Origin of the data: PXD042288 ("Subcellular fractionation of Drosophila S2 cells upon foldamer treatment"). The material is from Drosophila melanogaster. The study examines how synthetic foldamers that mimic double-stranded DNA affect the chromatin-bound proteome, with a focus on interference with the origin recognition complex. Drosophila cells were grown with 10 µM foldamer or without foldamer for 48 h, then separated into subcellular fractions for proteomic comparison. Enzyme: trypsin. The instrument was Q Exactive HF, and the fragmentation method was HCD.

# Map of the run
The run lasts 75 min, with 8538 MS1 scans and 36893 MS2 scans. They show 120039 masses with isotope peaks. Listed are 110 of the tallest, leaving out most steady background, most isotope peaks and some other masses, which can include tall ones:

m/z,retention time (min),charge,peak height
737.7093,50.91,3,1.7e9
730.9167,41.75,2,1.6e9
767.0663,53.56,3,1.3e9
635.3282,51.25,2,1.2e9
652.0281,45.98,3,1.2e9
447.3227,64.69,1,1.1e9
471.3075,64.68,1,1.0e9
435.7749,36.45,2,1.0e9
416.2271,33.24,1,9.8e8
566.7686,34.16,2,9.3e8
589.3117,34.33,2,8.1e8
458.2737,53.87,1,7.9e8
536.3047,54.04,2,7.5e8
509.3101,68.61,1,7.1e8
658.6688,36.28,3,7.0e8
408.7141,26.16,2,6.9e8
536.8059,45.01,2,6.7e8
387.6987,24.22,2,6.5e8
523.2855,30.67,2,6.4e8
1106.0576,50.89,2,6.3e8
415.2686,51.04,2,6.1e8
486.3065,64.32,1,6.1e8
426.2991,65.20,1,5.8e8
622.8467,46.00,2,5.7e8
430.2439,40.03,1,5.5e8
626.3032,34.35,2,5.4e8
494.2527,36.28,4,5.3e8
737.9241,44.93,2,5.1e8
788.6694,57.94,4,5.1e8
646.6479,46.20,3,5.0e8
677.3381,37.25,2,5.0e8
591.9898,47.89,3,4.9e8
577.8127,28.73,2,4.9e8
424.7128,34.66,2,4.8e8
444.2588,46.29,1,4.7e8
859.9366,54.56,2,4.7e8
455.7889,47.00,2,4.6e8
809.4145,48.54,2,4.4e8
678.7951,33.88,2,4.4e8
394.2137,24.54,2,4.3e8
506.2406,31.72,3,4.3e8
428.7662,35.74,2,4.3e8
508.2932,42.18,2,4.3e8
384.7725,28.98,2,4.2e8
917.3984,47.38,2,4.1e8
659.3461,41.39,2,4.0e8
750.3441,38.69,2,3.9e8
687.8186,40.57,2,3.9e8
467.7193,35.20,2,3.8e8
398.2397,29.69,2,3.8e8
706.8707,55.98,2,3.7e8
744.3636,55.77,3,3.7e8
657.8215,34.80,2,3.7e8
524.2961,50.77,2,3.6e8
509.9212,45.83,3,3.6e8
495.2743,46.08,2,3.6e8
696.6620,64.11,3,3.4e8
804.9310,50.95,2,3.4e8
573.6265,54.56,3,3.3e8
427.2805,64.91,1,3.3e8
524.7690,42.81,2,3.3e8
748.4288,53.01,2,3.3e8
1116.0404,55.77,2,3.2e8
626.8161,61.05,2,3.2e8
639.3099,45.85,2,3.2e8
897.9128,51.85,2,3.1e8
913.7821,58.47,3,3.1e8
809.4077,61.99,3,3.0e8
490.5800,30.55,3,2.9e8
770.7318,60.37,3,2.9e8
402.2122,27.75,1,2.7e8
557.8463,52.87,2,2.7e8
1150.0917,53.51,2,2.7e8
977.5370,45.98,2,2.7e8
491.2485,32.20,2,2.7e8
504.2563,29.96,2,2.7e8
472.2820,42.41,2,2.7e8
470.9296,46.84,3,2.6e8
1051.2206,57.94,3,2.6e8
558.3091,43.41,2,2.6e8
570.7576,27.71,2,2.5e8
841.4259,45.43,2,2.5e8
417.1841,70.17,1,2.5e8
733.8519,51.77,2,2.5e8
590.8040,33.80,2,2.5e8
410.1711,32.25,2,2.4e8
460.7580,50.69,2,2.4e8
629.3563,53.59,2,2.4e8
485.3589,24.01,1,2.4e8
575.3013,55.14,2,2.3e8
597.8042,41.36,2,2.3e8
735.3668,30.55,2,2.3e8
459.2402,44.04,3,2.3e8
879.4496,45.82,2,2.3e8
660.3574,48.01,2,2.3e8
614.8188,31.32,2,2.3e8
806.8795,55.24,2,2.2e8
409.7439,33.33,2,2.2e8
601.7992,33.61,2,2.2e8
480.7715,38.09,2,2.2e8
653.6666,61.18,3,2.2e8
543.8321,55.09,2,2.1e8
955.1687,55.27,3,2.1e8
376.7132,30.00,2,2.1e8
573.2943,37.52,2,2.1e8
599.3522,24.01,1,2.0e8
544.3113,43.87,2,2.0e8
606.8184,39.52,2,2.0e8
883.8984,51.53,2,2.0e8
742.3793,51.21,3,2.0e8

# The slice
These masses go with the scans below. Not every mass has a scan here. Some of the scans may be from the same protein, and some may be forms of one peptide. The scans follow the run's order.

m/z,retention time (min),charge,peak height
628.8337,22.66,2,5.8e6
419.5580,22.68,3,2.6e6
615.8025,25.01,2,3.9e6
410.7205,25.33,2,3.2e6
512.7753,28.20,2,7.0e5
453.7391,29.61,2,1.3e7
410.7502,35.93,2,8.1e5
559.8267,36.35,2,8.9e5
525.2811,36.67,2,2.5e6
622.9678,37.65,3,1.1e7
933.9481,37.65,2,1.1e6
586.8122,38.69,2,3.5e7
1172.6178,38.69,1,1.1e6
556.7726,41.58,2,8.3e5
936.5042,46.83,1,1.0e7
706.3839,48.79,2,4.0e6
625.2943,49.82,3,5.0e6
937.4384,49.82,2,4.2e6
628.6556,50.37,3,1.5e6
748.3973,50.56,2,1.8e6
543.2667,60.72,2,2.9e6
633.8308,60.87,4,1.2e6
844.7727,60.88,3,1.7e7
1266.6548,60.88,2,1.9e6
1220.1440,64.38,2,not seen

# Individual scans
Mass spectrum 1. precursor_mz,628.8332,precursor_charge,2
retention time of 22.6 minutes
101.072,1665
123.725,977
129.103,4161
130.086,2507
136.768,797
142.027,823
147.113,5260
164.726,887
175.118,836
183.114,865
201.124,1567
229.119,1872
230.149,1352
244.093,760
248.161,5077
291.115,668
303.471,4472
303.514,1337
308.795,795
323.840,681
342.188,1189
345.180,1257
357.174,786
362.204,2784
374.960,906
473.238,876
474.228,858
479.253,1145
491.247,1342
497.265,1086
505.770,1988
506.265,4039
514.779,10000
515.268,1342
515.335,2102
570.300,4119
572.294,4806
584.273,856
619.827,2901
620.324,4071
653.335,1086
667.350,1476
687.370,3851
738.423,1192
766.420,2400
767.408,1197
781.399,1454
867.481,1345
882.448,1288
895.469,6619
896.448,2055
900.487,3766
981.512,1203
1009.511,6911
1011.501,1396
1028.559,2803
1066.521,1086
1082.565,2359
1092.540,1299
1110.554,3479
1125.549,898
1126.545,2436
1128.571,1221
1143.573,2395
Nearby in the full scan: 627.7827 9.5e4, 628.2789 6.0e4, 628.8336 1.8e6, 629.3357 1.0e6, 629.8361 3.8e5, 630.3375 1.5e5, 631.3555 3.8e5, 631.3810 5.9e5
Annotation: 147.113 = y1, 248.161 = y2, 362.204 = y3, 491.247 = y4, 687.370 = y6, 900.487 = y8, 1028.559 = y9, 514.779 = y9++, 1143.573 = y10, 572.294 = y10++, 229.119 = b2, 357.174 = b3, 570.300 = b5, 667.350 = b6, 766.420 = b7, 895.469 = b8, 1009.511 = b9, 1110.554 = b10, 129.103 = y1-H2O, 130.086 = y1-NH3, 230.149 = y2-H2O, 345.180 = y3-NH3, 473.238 = y4-H2O, 474.228 = y4-NH3, 505.770 = y9-H2O++, 506.265 = y9-NH3++, 1126.545 = y10-NH3, 1092.540 = b10-H2O, 201.124 = a2, 738.423 = a7, 981.512 = a9, 1082.565 = a10, 619.827 = precursor-H2O++, 620.324 = precursor-NH3++, 244.093 = DQ internal, 342.188 = QGR internal, 101.072 = imm. Q
Candidate sequences: {"IDQGRPVENTK": "99%"}
Source protein: FI01544p (Rab1, O18332)

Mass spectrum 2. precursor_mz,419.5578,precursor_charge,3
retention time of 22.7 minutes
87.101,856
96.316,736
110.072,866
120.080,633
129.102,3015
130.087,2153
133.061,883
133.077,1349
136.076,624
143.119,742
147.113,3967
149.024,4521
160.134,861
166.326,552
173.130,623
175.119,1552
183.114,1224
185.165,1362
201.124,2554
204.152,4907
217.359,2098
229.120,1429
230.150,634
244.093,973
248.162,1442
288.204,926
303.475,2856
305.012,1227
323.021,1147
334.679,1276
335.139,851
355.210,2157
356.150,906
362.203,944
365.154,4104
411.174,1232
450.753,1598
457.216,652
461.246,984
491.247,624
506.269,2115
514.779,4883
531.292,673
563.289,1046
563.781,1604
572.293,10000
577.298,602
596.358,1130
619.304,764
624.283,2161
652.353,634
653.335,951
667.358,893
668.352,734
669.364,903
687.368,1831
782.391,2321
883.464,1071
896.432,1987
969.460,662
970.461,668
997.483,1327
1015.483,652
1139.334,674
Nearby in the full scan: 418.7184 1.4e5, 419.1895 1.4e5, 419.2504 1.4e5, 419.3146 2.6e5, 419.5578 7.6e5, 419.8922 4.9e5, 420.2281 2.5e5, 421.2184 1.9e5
Same neutral mass as scan 1, in a different charge state and at about the same time. The peaks in common include scan 1's b6, y1, y2, y3, y4, y6, y9++ and y10++.
Annotation: 147.113 = y1, 248.162 = y2, 362.203 = y3, 491.247 = y4, 687.368 = y6, 450.753 = y8++, 514.779 = y9++, 572.293 = y10++, 229.120 = b2, 667.358 = b6, 129.102 = y1-H2O, 130.087 = y1-NH3, 230.150 = y2-H2O, 669.364 = y6-H2O, 883.464 = y8-NH3, 506.269 = y9-NH3++, 563.289 = y10-H2O++, 563.781 = y10-NH3++, 201.124 = a2, 457.216 = DQGR internal
Candidate sequences: {"IDQGRPVENTK": "99%"}
Source protein: FI01544p (Rab1, O18332)

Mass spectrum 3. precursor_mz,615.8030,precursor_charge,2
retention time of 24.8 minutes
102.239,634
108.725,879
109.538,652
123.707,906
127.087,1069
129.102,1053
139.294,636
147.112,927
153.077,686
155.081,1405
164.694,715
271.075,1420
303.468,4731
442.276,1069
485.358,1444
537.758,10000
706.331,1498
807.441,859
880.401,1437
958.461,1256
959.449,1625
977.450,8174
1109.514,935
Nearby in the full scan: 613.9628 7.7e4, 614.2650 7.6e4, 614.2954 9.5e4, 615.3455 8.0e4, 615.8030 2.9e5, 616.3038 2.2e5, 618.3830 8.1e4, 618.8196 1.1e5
Annotation: 147.112 = y1, 706.331 = y7, 880.401 = y9, 977.450 = y10, 537.758 = y11++, 959.449 = y10-H2O, 129.102 = a2, 127.087 = GP-CO internal, 155.081 = GP internal
Candidate sequences: {"VGPPSSATDNASK": "90%"}
Source protein: FI01544p (Rab1, O18332)

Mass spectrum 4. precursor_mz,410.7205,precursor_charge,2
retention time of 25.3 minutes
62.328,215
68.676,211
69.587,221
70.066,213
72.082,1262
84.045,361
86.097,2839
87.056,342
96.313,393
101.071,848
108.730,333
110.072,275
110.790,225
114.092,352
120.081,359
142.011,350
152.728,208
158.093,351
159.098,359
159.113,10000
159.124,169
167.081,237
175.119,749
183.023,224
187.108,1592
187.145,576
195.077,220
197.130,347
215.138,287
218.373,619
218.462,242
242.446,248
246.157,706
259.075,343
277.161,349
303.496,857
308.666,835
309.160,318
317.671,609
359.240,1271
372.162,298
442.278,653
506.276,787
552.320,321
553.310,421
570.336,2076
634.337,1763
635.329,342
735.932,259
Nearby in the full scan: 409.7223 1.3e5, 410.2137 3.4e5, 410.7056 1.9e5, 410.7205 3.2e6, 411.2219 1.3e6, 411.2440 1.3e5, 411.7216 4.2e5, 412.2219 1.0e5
Annotation: 175.119 = y1, 246.157 = y2, 359.240 = y3, 506.276 = y4, 634.337 = y5, 317.671 = y5++, 187.108 = b2, 158.093 = y1-NH3, 442.278 = y4-CH4SO, 570.336 = y5-CH4SO, 309.160 = y5-NH3++, 159.113 = a2, 72.082 = imm. V, 84.045 = imm. Q-NH3, 86.097 = imm. L/I, 101.071 = imm. Q
Candidate sequences: {"SVQM(ox)LAR": "99%"}
Source protein: GEO06356p1 (Uev1A, Q9VRL1)

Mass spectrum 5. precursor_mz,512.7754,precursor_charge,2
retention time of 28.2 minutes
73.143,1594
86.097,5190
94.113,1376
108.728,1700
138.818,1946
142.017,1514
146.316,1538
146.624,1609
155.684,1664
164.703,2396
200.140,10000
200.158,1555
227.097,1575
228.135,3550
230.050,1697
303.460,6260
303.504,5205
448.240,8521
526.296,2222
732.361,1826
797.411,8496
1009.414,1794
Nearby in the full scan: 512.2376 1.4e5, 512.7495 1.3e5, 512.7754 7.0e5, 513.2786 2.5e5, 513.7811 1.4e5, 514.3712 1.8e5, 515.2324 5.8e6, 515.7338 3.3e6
Annotation: 526.296 = y4, 797.411 = y7, 228.135 = b2, 732.361 = b7-NH3, 200.140 = a2, 86.097 = imm. L/I
Candidate sequences: {"NIAAEIHEK": "25%", "other": "75%"}
Source protein: Eukaryotic translation initiation factor 5 (eIF5, Q9VXK6), if the peptide is right

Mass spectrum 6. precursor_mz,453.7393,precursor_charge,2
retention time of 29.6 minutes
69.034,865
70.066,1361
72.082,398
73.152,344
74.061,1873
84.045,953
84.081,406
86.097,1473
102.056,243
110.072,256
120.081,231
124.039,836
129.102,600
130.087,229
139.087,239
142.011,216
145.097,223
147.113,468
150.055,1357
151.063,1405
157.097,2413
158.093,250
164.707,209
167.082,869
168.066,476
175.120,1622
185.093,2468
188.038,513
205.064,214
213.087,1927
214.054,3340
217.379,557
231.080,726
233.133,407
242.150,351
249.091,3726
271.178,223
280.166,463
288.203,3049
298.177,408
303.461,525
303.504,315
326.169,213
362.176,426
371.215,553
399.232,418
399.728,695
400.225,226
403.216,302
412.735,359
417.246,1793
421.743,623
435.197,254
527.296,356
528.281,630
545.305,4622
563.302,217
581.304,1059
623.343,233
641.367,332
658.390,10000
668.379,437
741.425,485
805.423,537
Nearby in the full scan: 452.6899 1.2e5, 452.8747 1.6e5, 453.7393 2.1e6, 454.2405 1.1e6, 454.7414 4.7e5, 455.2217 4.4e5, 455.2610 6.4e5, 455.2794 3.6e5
Annotation: 175.120 = y1, 288.203 = y2, 417.246 = y3, 545.305 = y4, 658.390 = y5, 805.423 = y6, 403.216 = y6++, 249.091 = b2, 362.176 = b3, 158.093 = y1-NH3, 271.178 = y2-NH3, 399.232 = y3-H2O, 527.296 = y4-H2O, 528.281 = y4-NH3, 641.367 = y5-NH3, 741.425 = y6-CH4SO, 371.215 = y6-CH4SO++, 185.093 = b2-CH4SO, 231.080 = b2-H2O, 298.177 = b3-CH4SO, 74.061 = a1, 421.743 = precursor-CH4SO++, 242.150 = LQ internal, 84.045 = imm. E-H2O, 86.097 = imm. L/I, 102.056 = imm. E
Candidate sequences: {"TM(ox)LQEIR": "99%"}
Source protein: GEO06356p1 (Uev1A, Q9VRL1)

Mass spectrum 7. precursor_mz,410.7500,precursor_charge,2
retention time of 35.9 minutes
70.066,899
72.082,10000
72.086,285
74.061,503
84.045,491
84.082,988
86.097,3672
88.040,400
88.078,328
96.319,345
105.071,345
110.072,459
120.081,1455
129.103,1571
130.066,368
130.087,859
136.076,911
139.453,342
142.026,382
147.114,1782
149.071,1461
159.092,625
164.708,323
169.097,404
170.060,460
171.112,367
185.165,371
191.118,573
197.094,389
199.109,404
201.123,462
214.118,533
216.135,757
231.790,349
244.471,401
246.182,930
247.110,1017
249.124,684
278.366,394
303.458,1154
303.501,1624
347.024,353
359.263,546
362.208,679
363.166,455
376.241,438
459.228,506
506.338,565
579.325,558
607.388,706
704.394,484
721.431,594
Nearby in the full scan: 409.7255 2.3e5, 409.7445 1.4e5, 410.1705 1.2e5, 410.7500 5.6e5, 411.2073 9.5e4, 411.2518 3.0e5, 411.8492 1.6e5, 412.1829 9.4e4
Annotation: 147.114 = y1, 246.182 = y2, 359.263 = y3, 506.338 = y4, 607.388 = y5, 721.431 = y6, 214.118 = b2, 129.103 = y1-H2O, 130.087 = y1-NH3, 704.394 = y6-NH3, 197.094 = b2-NH3, 249.124 = TF internal, 362.208 = TFI internal, 363.166 = NTF internal, 72.082 = imm. V, 74.061 = imm. T, 84.082 = imm. K-NH3, 86.097 = imm. L/I, 120.081 = imm. F
Candidate sequences: {"VNTFIVK": "99%"}
Source protein: Eukaryotic translation initiation factor 5 (eIF5, Q9VXK6)

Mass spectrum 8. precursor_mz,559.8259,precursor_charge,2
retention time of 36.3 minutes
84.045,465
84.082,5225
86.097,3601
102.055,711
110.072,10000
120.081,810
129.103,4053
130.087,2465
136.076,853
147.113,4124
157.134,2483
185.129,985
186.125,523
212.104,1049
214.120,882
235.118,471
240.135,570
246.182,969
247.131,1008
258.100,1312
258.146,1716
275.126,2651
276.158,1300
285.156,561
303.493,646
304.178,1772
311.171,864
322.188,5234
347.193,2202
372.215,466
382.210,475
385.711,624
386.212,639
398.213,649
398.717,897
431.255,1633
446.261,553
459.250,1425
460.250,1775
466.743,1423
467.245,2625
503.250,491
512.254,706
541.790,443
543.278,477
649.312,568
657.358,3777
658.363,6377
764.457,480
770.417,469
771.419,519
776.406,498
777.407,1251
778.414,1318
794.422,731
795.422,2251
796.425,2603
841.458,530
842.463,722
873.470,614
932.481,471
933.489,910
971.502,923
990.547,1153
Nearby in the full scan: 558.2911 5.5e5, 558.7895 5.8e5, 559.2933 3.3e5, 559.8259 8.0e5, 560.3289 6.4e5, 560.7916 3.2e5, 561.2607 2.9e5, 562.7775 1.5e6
Annotation: 147.113 = y1, 246.182 = y2, 764.457 = y6, 990.547 = y8, 873.470 = b7, 129.103 = y1-H2O, 130.087 = y1-NH3, 84.045 = imm. E-H2O, 84.082 = imm. K-NH3, 86.097 = imm. L/I, 102.055 = imm. E, 136.076 = imm. Y
Candidate sequences: {"KPELLYEVK": "65%", "KEPLLYEVK": "25%"}
The order of two neighbouring residues is in doubt.
Source protein: 6-pyruvoyl tetrahydrobiopterin synthase (pr, P48611), if the peptide is right

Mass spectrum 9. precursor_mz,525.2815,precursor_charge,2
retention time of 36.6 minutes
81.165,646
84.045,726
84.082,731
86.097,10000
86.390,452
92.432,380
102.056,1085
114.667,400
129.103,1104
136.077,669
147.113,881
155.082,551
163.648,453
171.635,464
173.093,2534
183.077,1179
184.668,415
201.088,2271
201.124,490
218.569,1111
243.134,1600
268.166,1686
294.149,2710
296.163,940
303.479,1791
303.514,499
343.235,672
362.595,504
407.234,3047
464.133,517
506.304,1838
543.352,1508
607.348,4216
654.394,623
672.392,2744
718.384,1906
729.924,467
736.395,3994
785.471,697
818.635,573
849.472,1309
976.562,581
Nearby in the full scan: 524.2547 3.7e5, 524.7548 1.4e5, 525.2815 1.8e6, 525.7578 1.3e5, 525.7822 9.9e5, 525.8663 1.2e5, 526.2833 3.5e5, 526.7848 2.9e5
Annotation: 147.113 = y1, 294.149 = y2, 407.234 = y3, 506.304 = y4, 607.348 = y5, 736.395 = y6, 849.472 = y7, 201.088 = b2, 129.103 = y1-H2O, 343.235 = y3-CH4SO, 543.352 = y5-CH4SO, 672.392 = y6-CH4SO, 718.384 = y6-H2O, 183.077 = b2-H2O, 296.163 = b3-H2O, 102.056 = a1, 173.093 = a2, 201.124 = TV internal, 243.134 = IE internal, 84.045 = imm. E-H2O, 84.082 = imm. K-NH3, 86.097 = imm. L/I
Candidate sequences: {"EAIETVIM(ox)K": "99%"}
Source protein: 6-pyruvoyl tetrahydrobiopterin synthase (pr, P48611)

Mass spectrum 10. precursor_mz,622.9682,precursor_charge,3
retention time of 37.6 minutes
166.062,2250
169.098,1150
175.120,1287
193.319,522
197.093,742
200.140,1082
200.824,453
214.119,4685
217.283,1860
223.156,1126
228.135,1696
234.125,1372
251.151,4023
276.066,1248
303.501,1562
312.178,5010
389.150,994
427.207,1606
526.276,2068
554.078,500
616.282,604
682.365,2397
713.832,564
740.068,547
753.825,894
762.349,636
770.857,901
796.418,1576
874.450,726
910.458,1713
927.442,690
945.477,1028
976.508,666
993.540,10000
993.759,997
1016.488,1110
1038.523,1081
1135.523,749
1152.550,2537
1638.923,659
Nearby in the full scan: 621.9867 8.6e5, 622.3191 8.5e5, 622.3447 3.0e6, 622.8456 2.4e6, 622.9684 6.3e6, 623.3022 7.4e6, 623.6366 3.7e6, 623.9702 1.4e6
Annotation: 175.120 = y1, 312.178 = y2, 427.207 = y3, 526.276 = y4, 682.365 = y6, 796.418 = y7, 910.458 = y8, 1038.523 = y9, 1152.550 = y10, 713.832 = y12++, 770.857 = y13++, 214.119 = b2, 1135.523 = y10-NH3, 762.349 = y13-NH3++, 197.093 = b2-NH3, 200.140 = NI-CO internal, 228.135 = NI internal, 276.066 = NC[+58.0055] internal, 389.150 = INC[+58.0055] internal
Candidate sequences: {"VNINC[+58.0055]INQNNGVVDHR": "90%"}
Source protein: GEO06356p1 (Uev1A, Q9VRL1)

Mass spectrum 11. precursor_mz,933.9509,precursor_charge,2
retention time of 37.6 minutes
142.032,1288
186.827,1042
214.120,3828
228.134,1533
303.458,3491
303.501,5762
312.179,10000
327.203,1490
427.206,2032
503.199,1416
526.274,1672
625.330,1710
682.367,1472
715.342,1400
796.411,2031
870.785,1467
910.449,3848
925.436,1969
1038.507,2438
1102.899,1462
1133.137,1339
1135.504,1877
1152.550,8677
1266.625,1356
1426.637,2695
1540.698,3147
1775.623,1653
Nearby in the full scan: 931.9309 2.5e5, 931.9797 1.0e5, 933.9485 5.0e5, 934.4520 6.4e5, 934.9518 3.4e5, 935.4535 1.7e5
The same neutral mass as scan 10, in a different charge state and at about the same time. Shared peaks include that scan's y2, y3, y4, y6, y7, y8, y9 and y10.
Annotation: 312.179 = y2, 427.206 = y3, 526.274 = y4, 682.367 = y6, 796.411 = y7, 910.449 = y8, 1038.507 = y9, 1152.550 = y10, 1426.637 = y12, 1540.698 = y13, 214.120 = b2, 327.203 = b3, 715.342 = b6, 925.436 = precursor-NH3++, 228.134 = NI internal
Candidate sequences: {"VNINC[+58.0055]INQNNGVVDHR": "90%"}
Source protein: GEO06356p1 (Uev1A, Q9VRL1)

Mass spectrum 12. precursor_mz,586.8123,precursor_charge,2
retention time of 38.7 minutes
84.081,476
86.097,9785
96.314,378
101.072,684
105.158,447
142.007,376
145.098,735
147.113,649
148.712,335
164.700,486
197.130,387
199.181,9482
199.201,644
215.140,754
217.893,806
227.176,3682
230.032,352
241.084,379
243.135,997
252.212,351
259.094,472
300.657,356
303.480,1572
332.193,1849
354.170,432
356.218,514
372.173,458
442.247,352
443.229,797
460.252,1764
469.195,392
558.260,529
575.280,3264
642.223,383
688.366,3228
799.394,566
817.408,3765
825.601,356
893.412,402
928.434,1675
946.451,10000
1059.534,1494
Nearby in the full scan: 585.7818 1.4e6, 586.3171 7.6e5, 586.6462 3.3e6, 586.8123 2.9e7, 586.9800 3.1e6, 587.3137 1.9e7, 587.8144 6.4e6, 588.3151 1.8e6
Annotation: 147.113 = y1, 332.193 = y3, 460.252 = y4, 575.280 = y5, 688.366 = y6, 817.408 = y7, 946.451 = y8, 1059.534 = y9, 227.176 = b2, 356.218 = b3, 443.229 = y4-NH3, 558.260 = y5-NH3, 799.394 = y7-H2O, 928.434 = y8-H2O, 199.181 = a2, 215.140 = LE-CO internal, 241.084 = EE-H2O internal, 243.135 = LE internal, 259.094 = EE internal, 84.081 = imm. K-NH3, 86.097 = imm. L/I, 101.072 = imm. Q
Candidate sequences: {"LLEELDQGQK": "99%"}
Source protein: GEO06356p1 (Uev1A, Q9VRL1)

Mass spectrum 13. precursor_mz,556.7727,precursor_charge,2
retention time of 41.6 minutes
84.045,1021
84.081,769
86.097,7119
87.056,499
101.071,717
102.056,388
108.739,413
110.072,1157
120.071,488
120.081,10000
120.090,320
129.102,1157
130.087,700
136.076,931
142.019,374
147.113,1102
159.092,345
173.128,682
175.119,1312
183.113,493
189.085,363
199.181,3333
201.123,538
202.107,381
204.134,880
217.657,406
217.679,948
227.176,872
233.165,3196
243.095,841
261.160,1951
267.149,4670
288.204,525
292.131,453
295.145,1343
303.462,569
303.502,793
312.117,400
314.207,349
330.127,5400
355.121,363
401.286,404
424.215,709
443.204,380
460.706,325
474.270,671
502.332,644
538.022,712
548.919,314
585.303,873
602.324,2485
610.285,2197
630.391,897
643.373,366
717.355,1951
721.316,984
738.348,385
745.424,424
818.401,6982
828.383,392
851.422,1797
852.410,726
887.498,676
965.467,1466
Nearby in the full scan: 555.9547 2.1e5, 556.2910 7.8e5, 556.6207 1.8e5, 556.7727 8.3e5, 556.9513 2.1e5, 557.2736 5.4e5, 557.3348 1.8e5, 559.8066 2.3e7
Annotation: 175.119 = y1, 474.270 = y4, 602.324 = y5, 717.355 = y6, 818.401 = y7, 965.467 = y8, 295.145 = b2, 585.303 = y5-NH3, 267.149 = a2, 84.045 = imm. E-H2O, 86.097 = imm. L/I, 101.071 = imm. Q, 102.056 = imm. E, 120.081 = imm. F
Candidate sequences: {"FFTDQGLER": "99%"}
Source protein: MOG interacting and ectopic P-granules protein 1 (CG42245-RA, Q3KN57)
Probably mixed in: IIQEGATLLR (2+, m/z 557.33): 227.176 = b2, 288.204 = y2, 401.286 = y3, 502.332 = y4, 630.391 = y6, 887.498 = y8

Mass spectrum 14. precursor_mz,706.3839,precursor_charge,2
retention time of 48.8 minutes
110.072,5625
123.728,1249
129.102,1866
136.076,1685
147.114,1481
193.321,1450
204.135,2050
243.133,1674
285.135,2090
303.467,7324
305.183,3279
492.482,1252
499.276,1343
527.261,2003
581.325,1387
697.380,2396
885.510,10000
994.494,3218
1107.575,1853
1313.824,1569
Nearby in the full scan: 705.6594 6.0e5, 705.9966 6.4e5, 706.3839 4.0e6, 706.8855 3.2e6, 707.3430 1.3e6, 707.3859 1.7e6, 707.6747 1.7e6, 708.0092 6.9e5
Annotation: no ion series assigned
Candidate sequences: no peptide assigned

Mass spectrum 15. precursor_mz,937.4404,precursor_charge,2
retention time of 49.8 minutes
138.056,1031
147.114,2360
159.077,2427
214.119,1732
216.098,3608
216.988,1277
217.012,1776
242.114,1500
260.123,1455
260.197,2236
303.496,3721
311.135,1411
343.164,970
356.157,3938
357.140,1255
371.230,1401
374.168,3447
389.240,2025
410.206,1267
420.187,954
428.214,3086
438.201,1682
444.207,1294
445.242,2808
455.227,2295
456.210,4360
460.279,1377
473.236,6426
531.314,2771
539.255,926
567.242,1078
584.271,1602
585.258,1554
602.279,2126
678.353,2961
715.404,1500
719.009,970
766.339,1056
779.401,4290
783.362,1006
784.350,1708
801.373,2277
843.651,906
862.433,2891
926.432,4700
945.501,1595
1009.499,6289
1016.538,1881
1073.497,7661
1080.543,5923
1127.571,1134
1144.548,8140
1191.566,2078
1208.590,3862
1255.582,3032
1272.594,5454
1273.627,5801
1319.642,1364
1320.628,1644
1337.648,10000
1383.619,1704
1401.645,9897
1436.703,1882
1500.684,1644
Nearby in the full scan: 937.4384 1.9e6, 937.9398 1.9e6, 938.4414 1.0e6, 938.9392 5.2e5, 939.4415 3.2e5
Annotation: 147.114 = y1, 260.197 = y2, 389.240 = y3, 460.279 = y4, 531.314 = y5, 678.353 = y6, 779.401 = y7, 926.432 = y8, 1073.497 = y9, 1144.548 = y10, 1272.594 = y11, 1401.645 = y12, 1500.684 = y13, 159.077 = b2, 260.123 = b3, 374.168 = b4, 473.236 = b5, 602.279 = b6, 801.373 = b8, 371.230 = y3-H2O, 715.404 = y7-CH4SO, 862.433 = y8-CH4SO, 1009.499 = y9-CH4SO, 1080.543 = y10-CH4SO, 1255.582 = y11-NH3, 1337.648 = y12-CH4SO, 1383.619 = y12-H2O, 1436.703 = y13-CH4SO, 242.114 = b3-H2O, 356.157 = b4-H2O, 357.140 = b4-NH3, 455.227 = b5-H2O, 456.210 = b5-NH3, 584.271 = b6-H2O, 585.258 = b6-NH3, 783.362 = b8-H2O, 784.350 = b8-NH3, 445.242 = a5, 214.119 = NV internal, 216.098 = TN internal, 343.164 = NVE internal, 428.214 = VEQA internal, 444.207 = TNVE internal
Candidate sequences: {"SATNVEQAFM(ox)TM(ox)AAEIK": "99%"}
Source protein: FI01544p (Rab1, O18332)

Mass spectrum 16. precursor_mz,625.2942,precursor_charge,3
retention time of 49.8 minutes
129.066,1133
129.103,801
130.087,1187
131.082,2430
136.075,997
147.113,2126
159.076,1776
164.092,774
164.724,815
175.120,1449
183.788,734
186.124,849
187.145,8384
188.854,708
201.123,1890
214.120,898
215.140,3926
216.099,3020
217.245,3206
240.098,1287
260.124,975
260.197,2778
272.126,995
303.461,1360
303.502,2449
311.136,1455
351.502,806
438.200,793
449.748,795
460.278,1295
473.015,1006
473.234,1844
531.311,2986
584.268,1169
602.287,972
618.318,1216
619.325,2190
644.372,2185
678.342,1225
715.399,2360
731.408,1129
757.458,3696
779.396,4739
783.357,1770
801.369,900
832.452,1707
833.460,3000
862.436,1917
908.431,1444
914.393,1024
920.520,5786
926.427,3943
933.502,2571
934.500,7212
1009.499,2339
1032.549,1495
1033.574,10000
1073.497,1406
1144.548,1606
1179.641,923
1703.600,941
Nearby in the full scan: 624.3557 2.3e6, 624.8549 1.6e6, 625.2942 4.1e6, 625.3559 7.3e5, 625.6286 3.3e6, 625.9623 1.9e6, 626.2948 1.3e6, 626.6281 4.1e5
The same neutral mass as scan 15, in a different charge state and at about the same time. Recurring here: scan 15's y2, y4, y5, y6, y7, y8, y9 and y10.
Annotation: 147.113 = y1, 260.197 = y2, 460.278 = y4, 531.311 = y5, 678.342 = y6, 779.396 = y7, 926.427 = y8, 1073.497 = y9, 1144.548 = y10, 159.076 = b2, 260.124 = b3, 473.234 = b5, 602.287 = b6, 801.369 = b8, 129.103 = y1-H2O, 130.087 = y1-NH3, 715.399 = y7-CH4SO, 862.436 = y8-CH4SO, 908.431 = y8-H2O, 1009.499 = y9-CH4SO, 584.268 = b6-H2O, 783.357 = b8-H2O, 131.082 = a2, 272.126 = AAE internal
Candidate sequences: {"SATNVEQAFM(ox)TM(ox)AAEIK": "99%"}
Source protein: FI01544p (Rab1, O18332)
Probably mixed in: GASIYIIEQVR (2+, m/z 624.85): 129.066 = b2, 175.120 = y1, 216.099 = b3, 644.372 = y5, 757.458 = y6, 920.520 = y7

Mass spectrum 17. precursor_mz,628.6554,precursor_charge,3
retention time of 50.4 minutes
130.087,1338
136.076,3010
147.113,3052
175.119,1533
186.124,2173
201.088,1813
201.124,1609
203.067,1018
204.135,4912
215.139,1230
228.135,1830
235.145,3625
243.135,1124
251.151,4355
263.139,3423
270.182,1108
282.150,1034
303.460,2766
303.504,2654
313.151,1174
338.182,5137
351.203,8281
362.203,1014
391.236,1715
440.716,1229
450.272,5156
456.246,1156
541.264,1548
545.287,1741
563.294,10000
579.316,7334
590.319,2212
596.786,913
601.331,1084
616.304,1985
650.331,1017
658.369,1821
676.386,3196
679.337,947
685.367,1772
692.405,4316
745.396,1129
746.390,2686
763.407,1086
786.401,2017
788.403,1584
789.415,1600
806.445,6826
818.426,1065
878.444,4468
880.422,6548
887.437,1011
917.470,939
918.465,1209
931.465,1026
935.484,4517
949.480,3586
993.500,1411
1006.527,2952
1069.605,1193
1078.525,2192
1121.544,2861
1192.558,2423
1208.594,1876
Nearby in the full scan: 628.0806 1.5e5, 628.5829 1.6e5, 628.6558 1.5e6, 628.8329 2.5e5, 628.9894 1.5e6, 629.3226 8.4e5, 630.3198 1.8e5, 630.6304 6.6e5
Annotation: 147.113 = y1, 204.135 = y2, 351.203 = y3, 450.272 = y4, 579.316 = y5, 692.405 = y6, 806.445 = y7, 935.484 = y8, 1006.527 = y9, 1121.544 = y10, 1208.594 = y11, 251.151 = b2, 338.182 = b3, 563.294 = b5, 282.150 = b5++, 676.386 = b6, 763.407 = b7, 878.444 = b8, 949.480 = b9, 1078.525 = b10, 1192.558 = b11, 596.786 = b11++, 130.087 = y1-NH3, 186.124 = y2-H2O, 789.415 = y7-NH3, 917.470 = y8-H2O, 918.465 = y8-NH3, 545.287 = b5-H2O, 658.369 = b6-H2O, 745.396 = b7-H2O, 746.390 = b7-NH3, 931.465 = b9-H2O, 201.088 = AE internal, 201.124 = LS internal, 203.067 = SD internal, 215.139 = LE-CO internal, 228.135 = NL internal, 243.135 = LE internal, 313.151 = SPQ internal, 456.246 = NLEV internal, 541.264 = PQLSD internal
Candidate sequences: {"LHSPQLSDAENLEVFGK": "99%"}
Source protein: 6-pyruvoyl tetrahydrobiopterin synthase (pr, P48611)

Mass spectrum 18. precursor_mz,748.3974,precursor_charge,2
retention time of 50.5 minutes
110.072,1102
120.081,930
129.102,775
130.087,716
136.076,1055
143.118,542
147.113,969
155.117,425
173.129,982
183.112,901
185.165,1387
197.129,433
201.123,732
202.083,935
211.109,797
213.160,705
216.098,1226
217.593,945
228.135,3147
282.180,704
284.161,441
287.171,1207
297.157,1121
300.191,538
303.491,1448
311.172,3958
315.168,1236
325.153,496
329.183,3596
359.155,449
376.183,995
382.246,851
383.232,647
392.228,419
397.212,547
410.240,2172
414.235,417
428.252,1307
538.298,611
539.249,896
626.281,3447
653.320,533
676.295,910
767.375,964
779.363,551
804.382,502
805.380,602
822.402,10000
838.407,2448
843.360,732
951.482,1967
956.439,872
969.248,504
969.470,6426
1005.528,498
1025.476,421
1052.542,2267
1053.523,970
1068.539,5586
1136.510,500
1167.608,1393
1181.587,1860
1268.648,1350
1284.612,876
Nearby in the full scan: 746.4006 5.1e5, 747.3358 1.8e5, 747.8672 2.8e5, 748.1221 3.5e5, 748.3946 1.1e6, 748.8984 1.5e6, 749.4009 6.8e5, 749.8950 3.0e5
Annotation: 147.113 = y1, 376.183 = y3, 539.249 = y4, 626.281 = y5, 822.402 = y7, 969.470 = y8, 1068.539 = y9, 1167.608 = y10, 1268.648 = y11, 228.135 = b2, 329.183 = b3, 428.252 = b4, 129.102 = y1-H2O, 130.087 = y1-NH3, 359.155 = y3-NH3, 805.380 = y7-NH3, 211.109 = b2-NH3, 311.172 = b3-H2O, 410.240 = b4-H2O, 173.129 = TV-CO internal, 183.112 = TV-H2O internal, 197.129 = PV internal, 201.123 = TV internal, 216.098 = NT internal, 282.180 = TVV-H2O internal, 284.161 = PVS internal, 300.191 = TVV internal, 414.235 = NTVV internal, 676.295 = PVSYND internal, 120.081 = imm. F, 136.076 = imm. Y
Candidate sequences: {"LNTVVFPVSYNDK": "99%"}
Source protein: Probable N-acetyltransferase san (san, Q9NHD5)
Probably mixed in: SGGIETLANDYSLR (2+, m/z 748.37): 202.083 = b3, 315.168 = b4, 538.298 = y4, 767.375 = y6, 838.407 = y7, 1052.542 = y9, 1181.587 = y10

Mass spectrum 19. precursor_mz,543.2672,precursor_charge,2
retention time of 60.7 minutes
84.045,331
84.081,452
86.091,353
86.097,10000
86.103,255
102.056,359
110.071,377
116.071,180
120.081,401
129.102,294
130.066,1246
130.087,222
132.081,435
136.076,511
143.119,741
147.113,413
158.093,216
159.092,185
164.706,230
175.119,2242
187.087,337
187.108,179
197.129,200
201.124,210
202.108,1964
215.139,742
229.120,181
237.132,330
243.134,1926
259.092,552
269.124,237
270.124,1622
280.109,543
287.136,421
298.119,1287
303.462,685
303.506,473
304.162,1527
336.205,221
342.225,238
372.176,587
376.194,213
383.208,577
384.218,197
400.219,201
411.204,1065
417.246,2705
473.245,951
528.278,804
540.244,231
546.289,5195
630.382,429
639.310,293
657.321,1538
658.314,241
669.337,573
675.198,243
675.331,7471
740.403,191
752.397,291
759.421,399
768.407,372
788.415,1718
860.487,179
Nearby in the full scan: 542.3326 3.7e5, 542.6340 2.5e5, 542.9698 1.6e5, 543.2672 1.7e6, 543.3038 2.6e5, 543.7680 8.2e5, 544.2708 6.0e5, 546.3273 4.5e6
Annotation: 175.119 = y1, 304.162 = y2, 417.246 = y3, 546.289 = y4, 675.331 = y5, 788.415 = y6, 298.119 = b2, 411.204 = b3, 540.244 = b4, 158.093 = y1-NH3, 287.136 = y2-NH3, 400.219 = y3-NH3, 528.278 = y4-H2O, 657.321 = y5-H2O, 280.109 = b2-H2O, 84.045 = a1, 270.124 = a2, 383.208 = a3, 215.139 = LE-CO internal, 243.134 = LE internal, 259.092 = EE internal, 372.176 = LEE internal, 86.097 = imm. L/I, 102.056 = imm. E, 159.092 = imm. W
Candidate sequences: {"(pyro)-QWLEEIER": "99%"}
Source protein: FI01544p (Rab1, O18332)

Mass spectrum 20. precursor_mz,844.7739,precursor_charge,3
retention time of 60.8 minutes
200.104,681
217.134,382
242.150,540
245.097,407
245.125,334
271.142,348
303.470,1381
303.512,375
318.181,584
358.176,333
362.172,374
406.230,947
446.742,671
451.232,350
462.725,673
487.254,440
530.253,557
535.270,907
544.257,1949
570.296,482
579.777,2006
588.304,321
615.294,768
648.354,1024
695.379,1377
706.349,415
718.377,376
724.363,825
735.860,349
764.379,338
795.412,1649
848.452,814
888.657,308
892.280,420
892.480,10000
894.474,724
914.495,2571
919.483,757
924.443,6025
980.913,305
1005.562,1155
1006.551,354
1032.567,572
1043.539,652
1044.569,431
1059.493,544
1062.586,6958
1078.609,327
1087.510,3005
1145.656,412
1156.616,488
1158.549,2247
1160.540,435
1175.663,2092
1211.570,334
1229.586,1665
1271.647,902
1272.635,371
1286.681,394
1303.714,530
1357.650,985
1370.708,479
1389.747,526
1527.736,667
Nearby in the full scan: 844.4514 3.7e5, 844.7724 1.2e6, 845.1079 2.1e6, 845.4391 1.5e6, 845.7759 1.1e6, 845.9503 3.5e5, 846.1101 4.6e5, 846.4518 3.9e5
Annotation: 406.230 = y4, 535.270 = y5, 648.354 = y6, 892.480 = y8, 446.742 = y8++, 1005.562 = y9, 1062.586 = y10, 1175.663 = y11, 1303.714 = y12, 451.232 = b4, 724.363 = b7, 795.412 = b8, 924.443 = b9, 462.725 = b9++, 1087.510 = b10, 544.257 = b10++, 1158.549 = b11, 579.777 = b11++, 1229.586 = b12, 615.294 = b12++, 1357.650 = b13, 735.860 = b14++, 1527.736 = b15, 764.379 = b15++, 1044.569 = y10-H2O, 1286.681 = y12-NH3, 706.349 = b7-H2O, 1211.570 = b12-H2O, 200.104 = AQ internal, 242.150 = QL internal, 271.142 = AAQ internal, 487.254 = PFLE internal, 588.304 = PFLET internal
Candidate sequences: {"VVDHTTAAEYAAQLGIPFLETSAK": "99%"}
Source protein: FI01544p (Rab1, O18332)
Probably mixed in: SLVPM(ox)LLAPDNLVYK (2+, m/z 844.97): 848.452 = y7, 919.483 = y8, 1032.567 = y9, 1145.656 = y10, 1389.747 = y12

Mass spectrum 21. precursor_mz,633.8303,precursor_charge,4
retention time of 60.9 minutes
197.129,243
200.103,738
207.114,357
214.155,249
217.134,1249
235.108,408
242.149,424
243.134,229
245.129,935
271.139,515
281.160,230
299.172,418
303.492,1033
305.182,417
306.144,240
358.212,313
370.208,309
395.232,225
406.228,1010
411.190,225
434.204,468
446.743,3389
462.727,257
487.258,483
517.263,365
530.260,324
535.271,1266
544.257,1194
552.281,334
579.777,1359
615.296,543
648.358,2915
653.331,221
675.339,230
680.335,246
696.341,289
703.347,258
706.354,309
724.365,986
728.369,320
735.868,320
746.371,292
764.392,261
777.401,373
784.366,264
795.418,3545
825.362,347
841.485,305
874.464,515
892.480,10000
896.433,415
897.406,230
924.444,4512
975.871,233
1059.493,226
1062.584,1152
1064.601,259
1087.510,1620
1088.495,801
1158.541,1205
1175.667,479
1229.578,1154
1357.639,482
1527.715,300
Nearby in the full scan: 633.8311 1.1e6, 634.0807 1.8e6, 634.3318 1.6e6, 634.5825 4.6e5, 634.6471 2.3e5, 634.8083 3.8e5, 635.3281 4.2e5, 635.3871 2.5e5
Same neutral mass as scan 20, in a different charge state and at about the same time. The peaks in common include scan 20's b14++, y4, y5, y6, y8, y8++, y10 and y11.
Annotation: 305.182 = y3, 406.228 = y4, 535.271 = y5, 648.358 = y6, 795.418 = y7, 892.480 = y8, 446.743 = y8++, 1062.584 = y10, 1175.667 = y11, 552.281 = b5, 653.331 = b6, 724.365 = b7, 924.444 = b9, 462.727 = b9++, 1087.510 = b10, 544.257 = b10++, 1158.541 = b11, 579.777 = b11++, 1229.578 = b12, 615.296 = b12++, 1357.639 = b13, 735.868 = b14++, 517.263 = y5-H2O, 874.464 = y8-H2O, 706.354 = b7-H2O, 777.401 = b8-H2O, 200.103 = AQ internal, 207.114 = YA-CO internal, 214.155 = QL-CO internal, 217.134 = PF-CO internal, 235.108 = YA internal, 242.149 = QL internal, 243.134 = LE internal, 245.129 = PF internal, 271.139 = AAQ internal, 299.172 = QLG internal, 306.144 = YAA internal, 358.212 = IPF internal, 370.208 = AQLG internal, 434.204 = YAAQ internal, 487.258 = PFLE internal, 675.339 = PFLETS internal
Candidate sequences: {"VVDHTTAAEYAAQLGIPFLETSAK": "99%"}
Source protein: FI01544p (Rab1, O18332)

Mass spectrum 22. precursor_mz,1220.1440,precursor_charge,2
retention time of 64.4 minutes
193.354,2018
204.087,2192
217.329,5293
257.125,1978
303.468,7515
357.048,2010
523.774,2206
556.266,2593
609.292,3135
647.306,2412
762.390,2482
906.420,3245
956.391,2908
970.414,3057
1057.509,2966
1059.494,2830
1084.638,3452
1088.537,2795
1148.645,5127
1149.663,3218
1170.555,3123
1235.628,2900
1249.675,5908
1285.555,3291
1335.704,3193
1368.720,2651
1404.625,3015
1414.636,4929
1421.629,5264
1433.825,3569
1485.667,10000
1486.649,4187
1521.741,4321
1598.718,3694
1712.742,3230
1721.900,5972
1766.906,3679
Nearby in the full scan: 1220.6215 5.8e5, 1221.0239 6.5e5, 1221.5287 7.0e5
Annotation: no ion series assigned
Candidate sequences: no reliable match

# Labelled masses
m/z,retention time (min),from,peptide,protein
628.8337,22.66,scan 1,IDQGRPVENTK,Rab1
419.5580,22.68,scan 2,IDQGRPVENTK,Rab1
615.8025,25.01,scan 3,VGPPSSATDNASK,Rab1
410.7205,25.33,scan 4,SVQM(ox)LAR,Uev1A
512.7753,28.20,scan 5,NIAAEIHEK (only a guess),"eIF5, if the peptide is right"
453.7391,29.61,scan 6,TM(ox)LQEIR,Uev1A
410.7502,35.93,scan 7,VNTFIVK,eIF5
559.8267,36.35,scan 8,KPELLYEVK (uncertain),"pr, if the peptide is right"
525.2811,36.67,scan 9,EAIETVIM(ox)K,pr
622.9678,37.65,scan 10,VNINC[+58.0055]INQNNGVVDHR,Uev1A
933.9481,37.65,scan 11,VNINC[+58.0055]INQNNGVVDHR,Uev1A
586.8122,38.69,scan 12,LLEELDQGQK,Uev1A
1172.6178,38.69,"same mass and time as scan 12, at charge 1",LLEELDQGQK,Uev1A
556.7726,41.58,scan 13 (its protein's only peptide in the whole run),FFTDQGLER,MOG interacting and ectopic P-granules protein 1 (Q3KN57) (rests on one peptide)
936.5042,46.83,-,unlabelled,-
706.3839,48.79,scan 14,unlabelled,-
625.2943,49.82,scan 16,SATNVEQAFM(ox)TM(ox)AAEIK,Rab1
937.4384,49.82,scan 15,SATNVEQAFM(ox)TM(ox)AAEIK,Rab1
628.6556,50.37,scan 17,LHSPQLSDAENLEVFGK,pr
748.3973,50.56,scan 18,LNTVVFPVSYNDK,san
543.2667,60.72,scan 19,(pyro)-QWLEEIER,Rab1
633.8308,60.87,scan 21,VVDHTTAAEYAAQLGIPFLETSAK,Rab1
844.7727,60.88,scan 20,VVDHTTAAEYAAQLGIPFLETSAK,Rab1
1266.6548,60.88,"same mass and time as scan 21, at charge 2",VVDHTTAAEYAAQLGIPFLETSAK,Rab1
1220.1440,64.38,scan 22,unlabelled,-

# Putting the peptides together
- Scans 1, 2, 3, 15, 16, 19, 20 and 21: 5 peptides of FI01544p (Rab1, O18332). These scans cover residues 104-111, 133-173, 176-188 and 191-201 of its 205 residues.
- Scans 4, 6, 10, 11 and 12: 4 peptides of GEO06356p1 (Uev1A, Q9VRL1). These scans cover residues 17-26, 88-110 and 119-125 of its 145 residues.
- Scans 9 and 17: 2 peptides of 6-pyruvoyl tetrahydrobiopterin synthase (pr, P48611). These scans cover residues 21-37 and 73-81 of its 168 residues. Scan 8 may belong here too.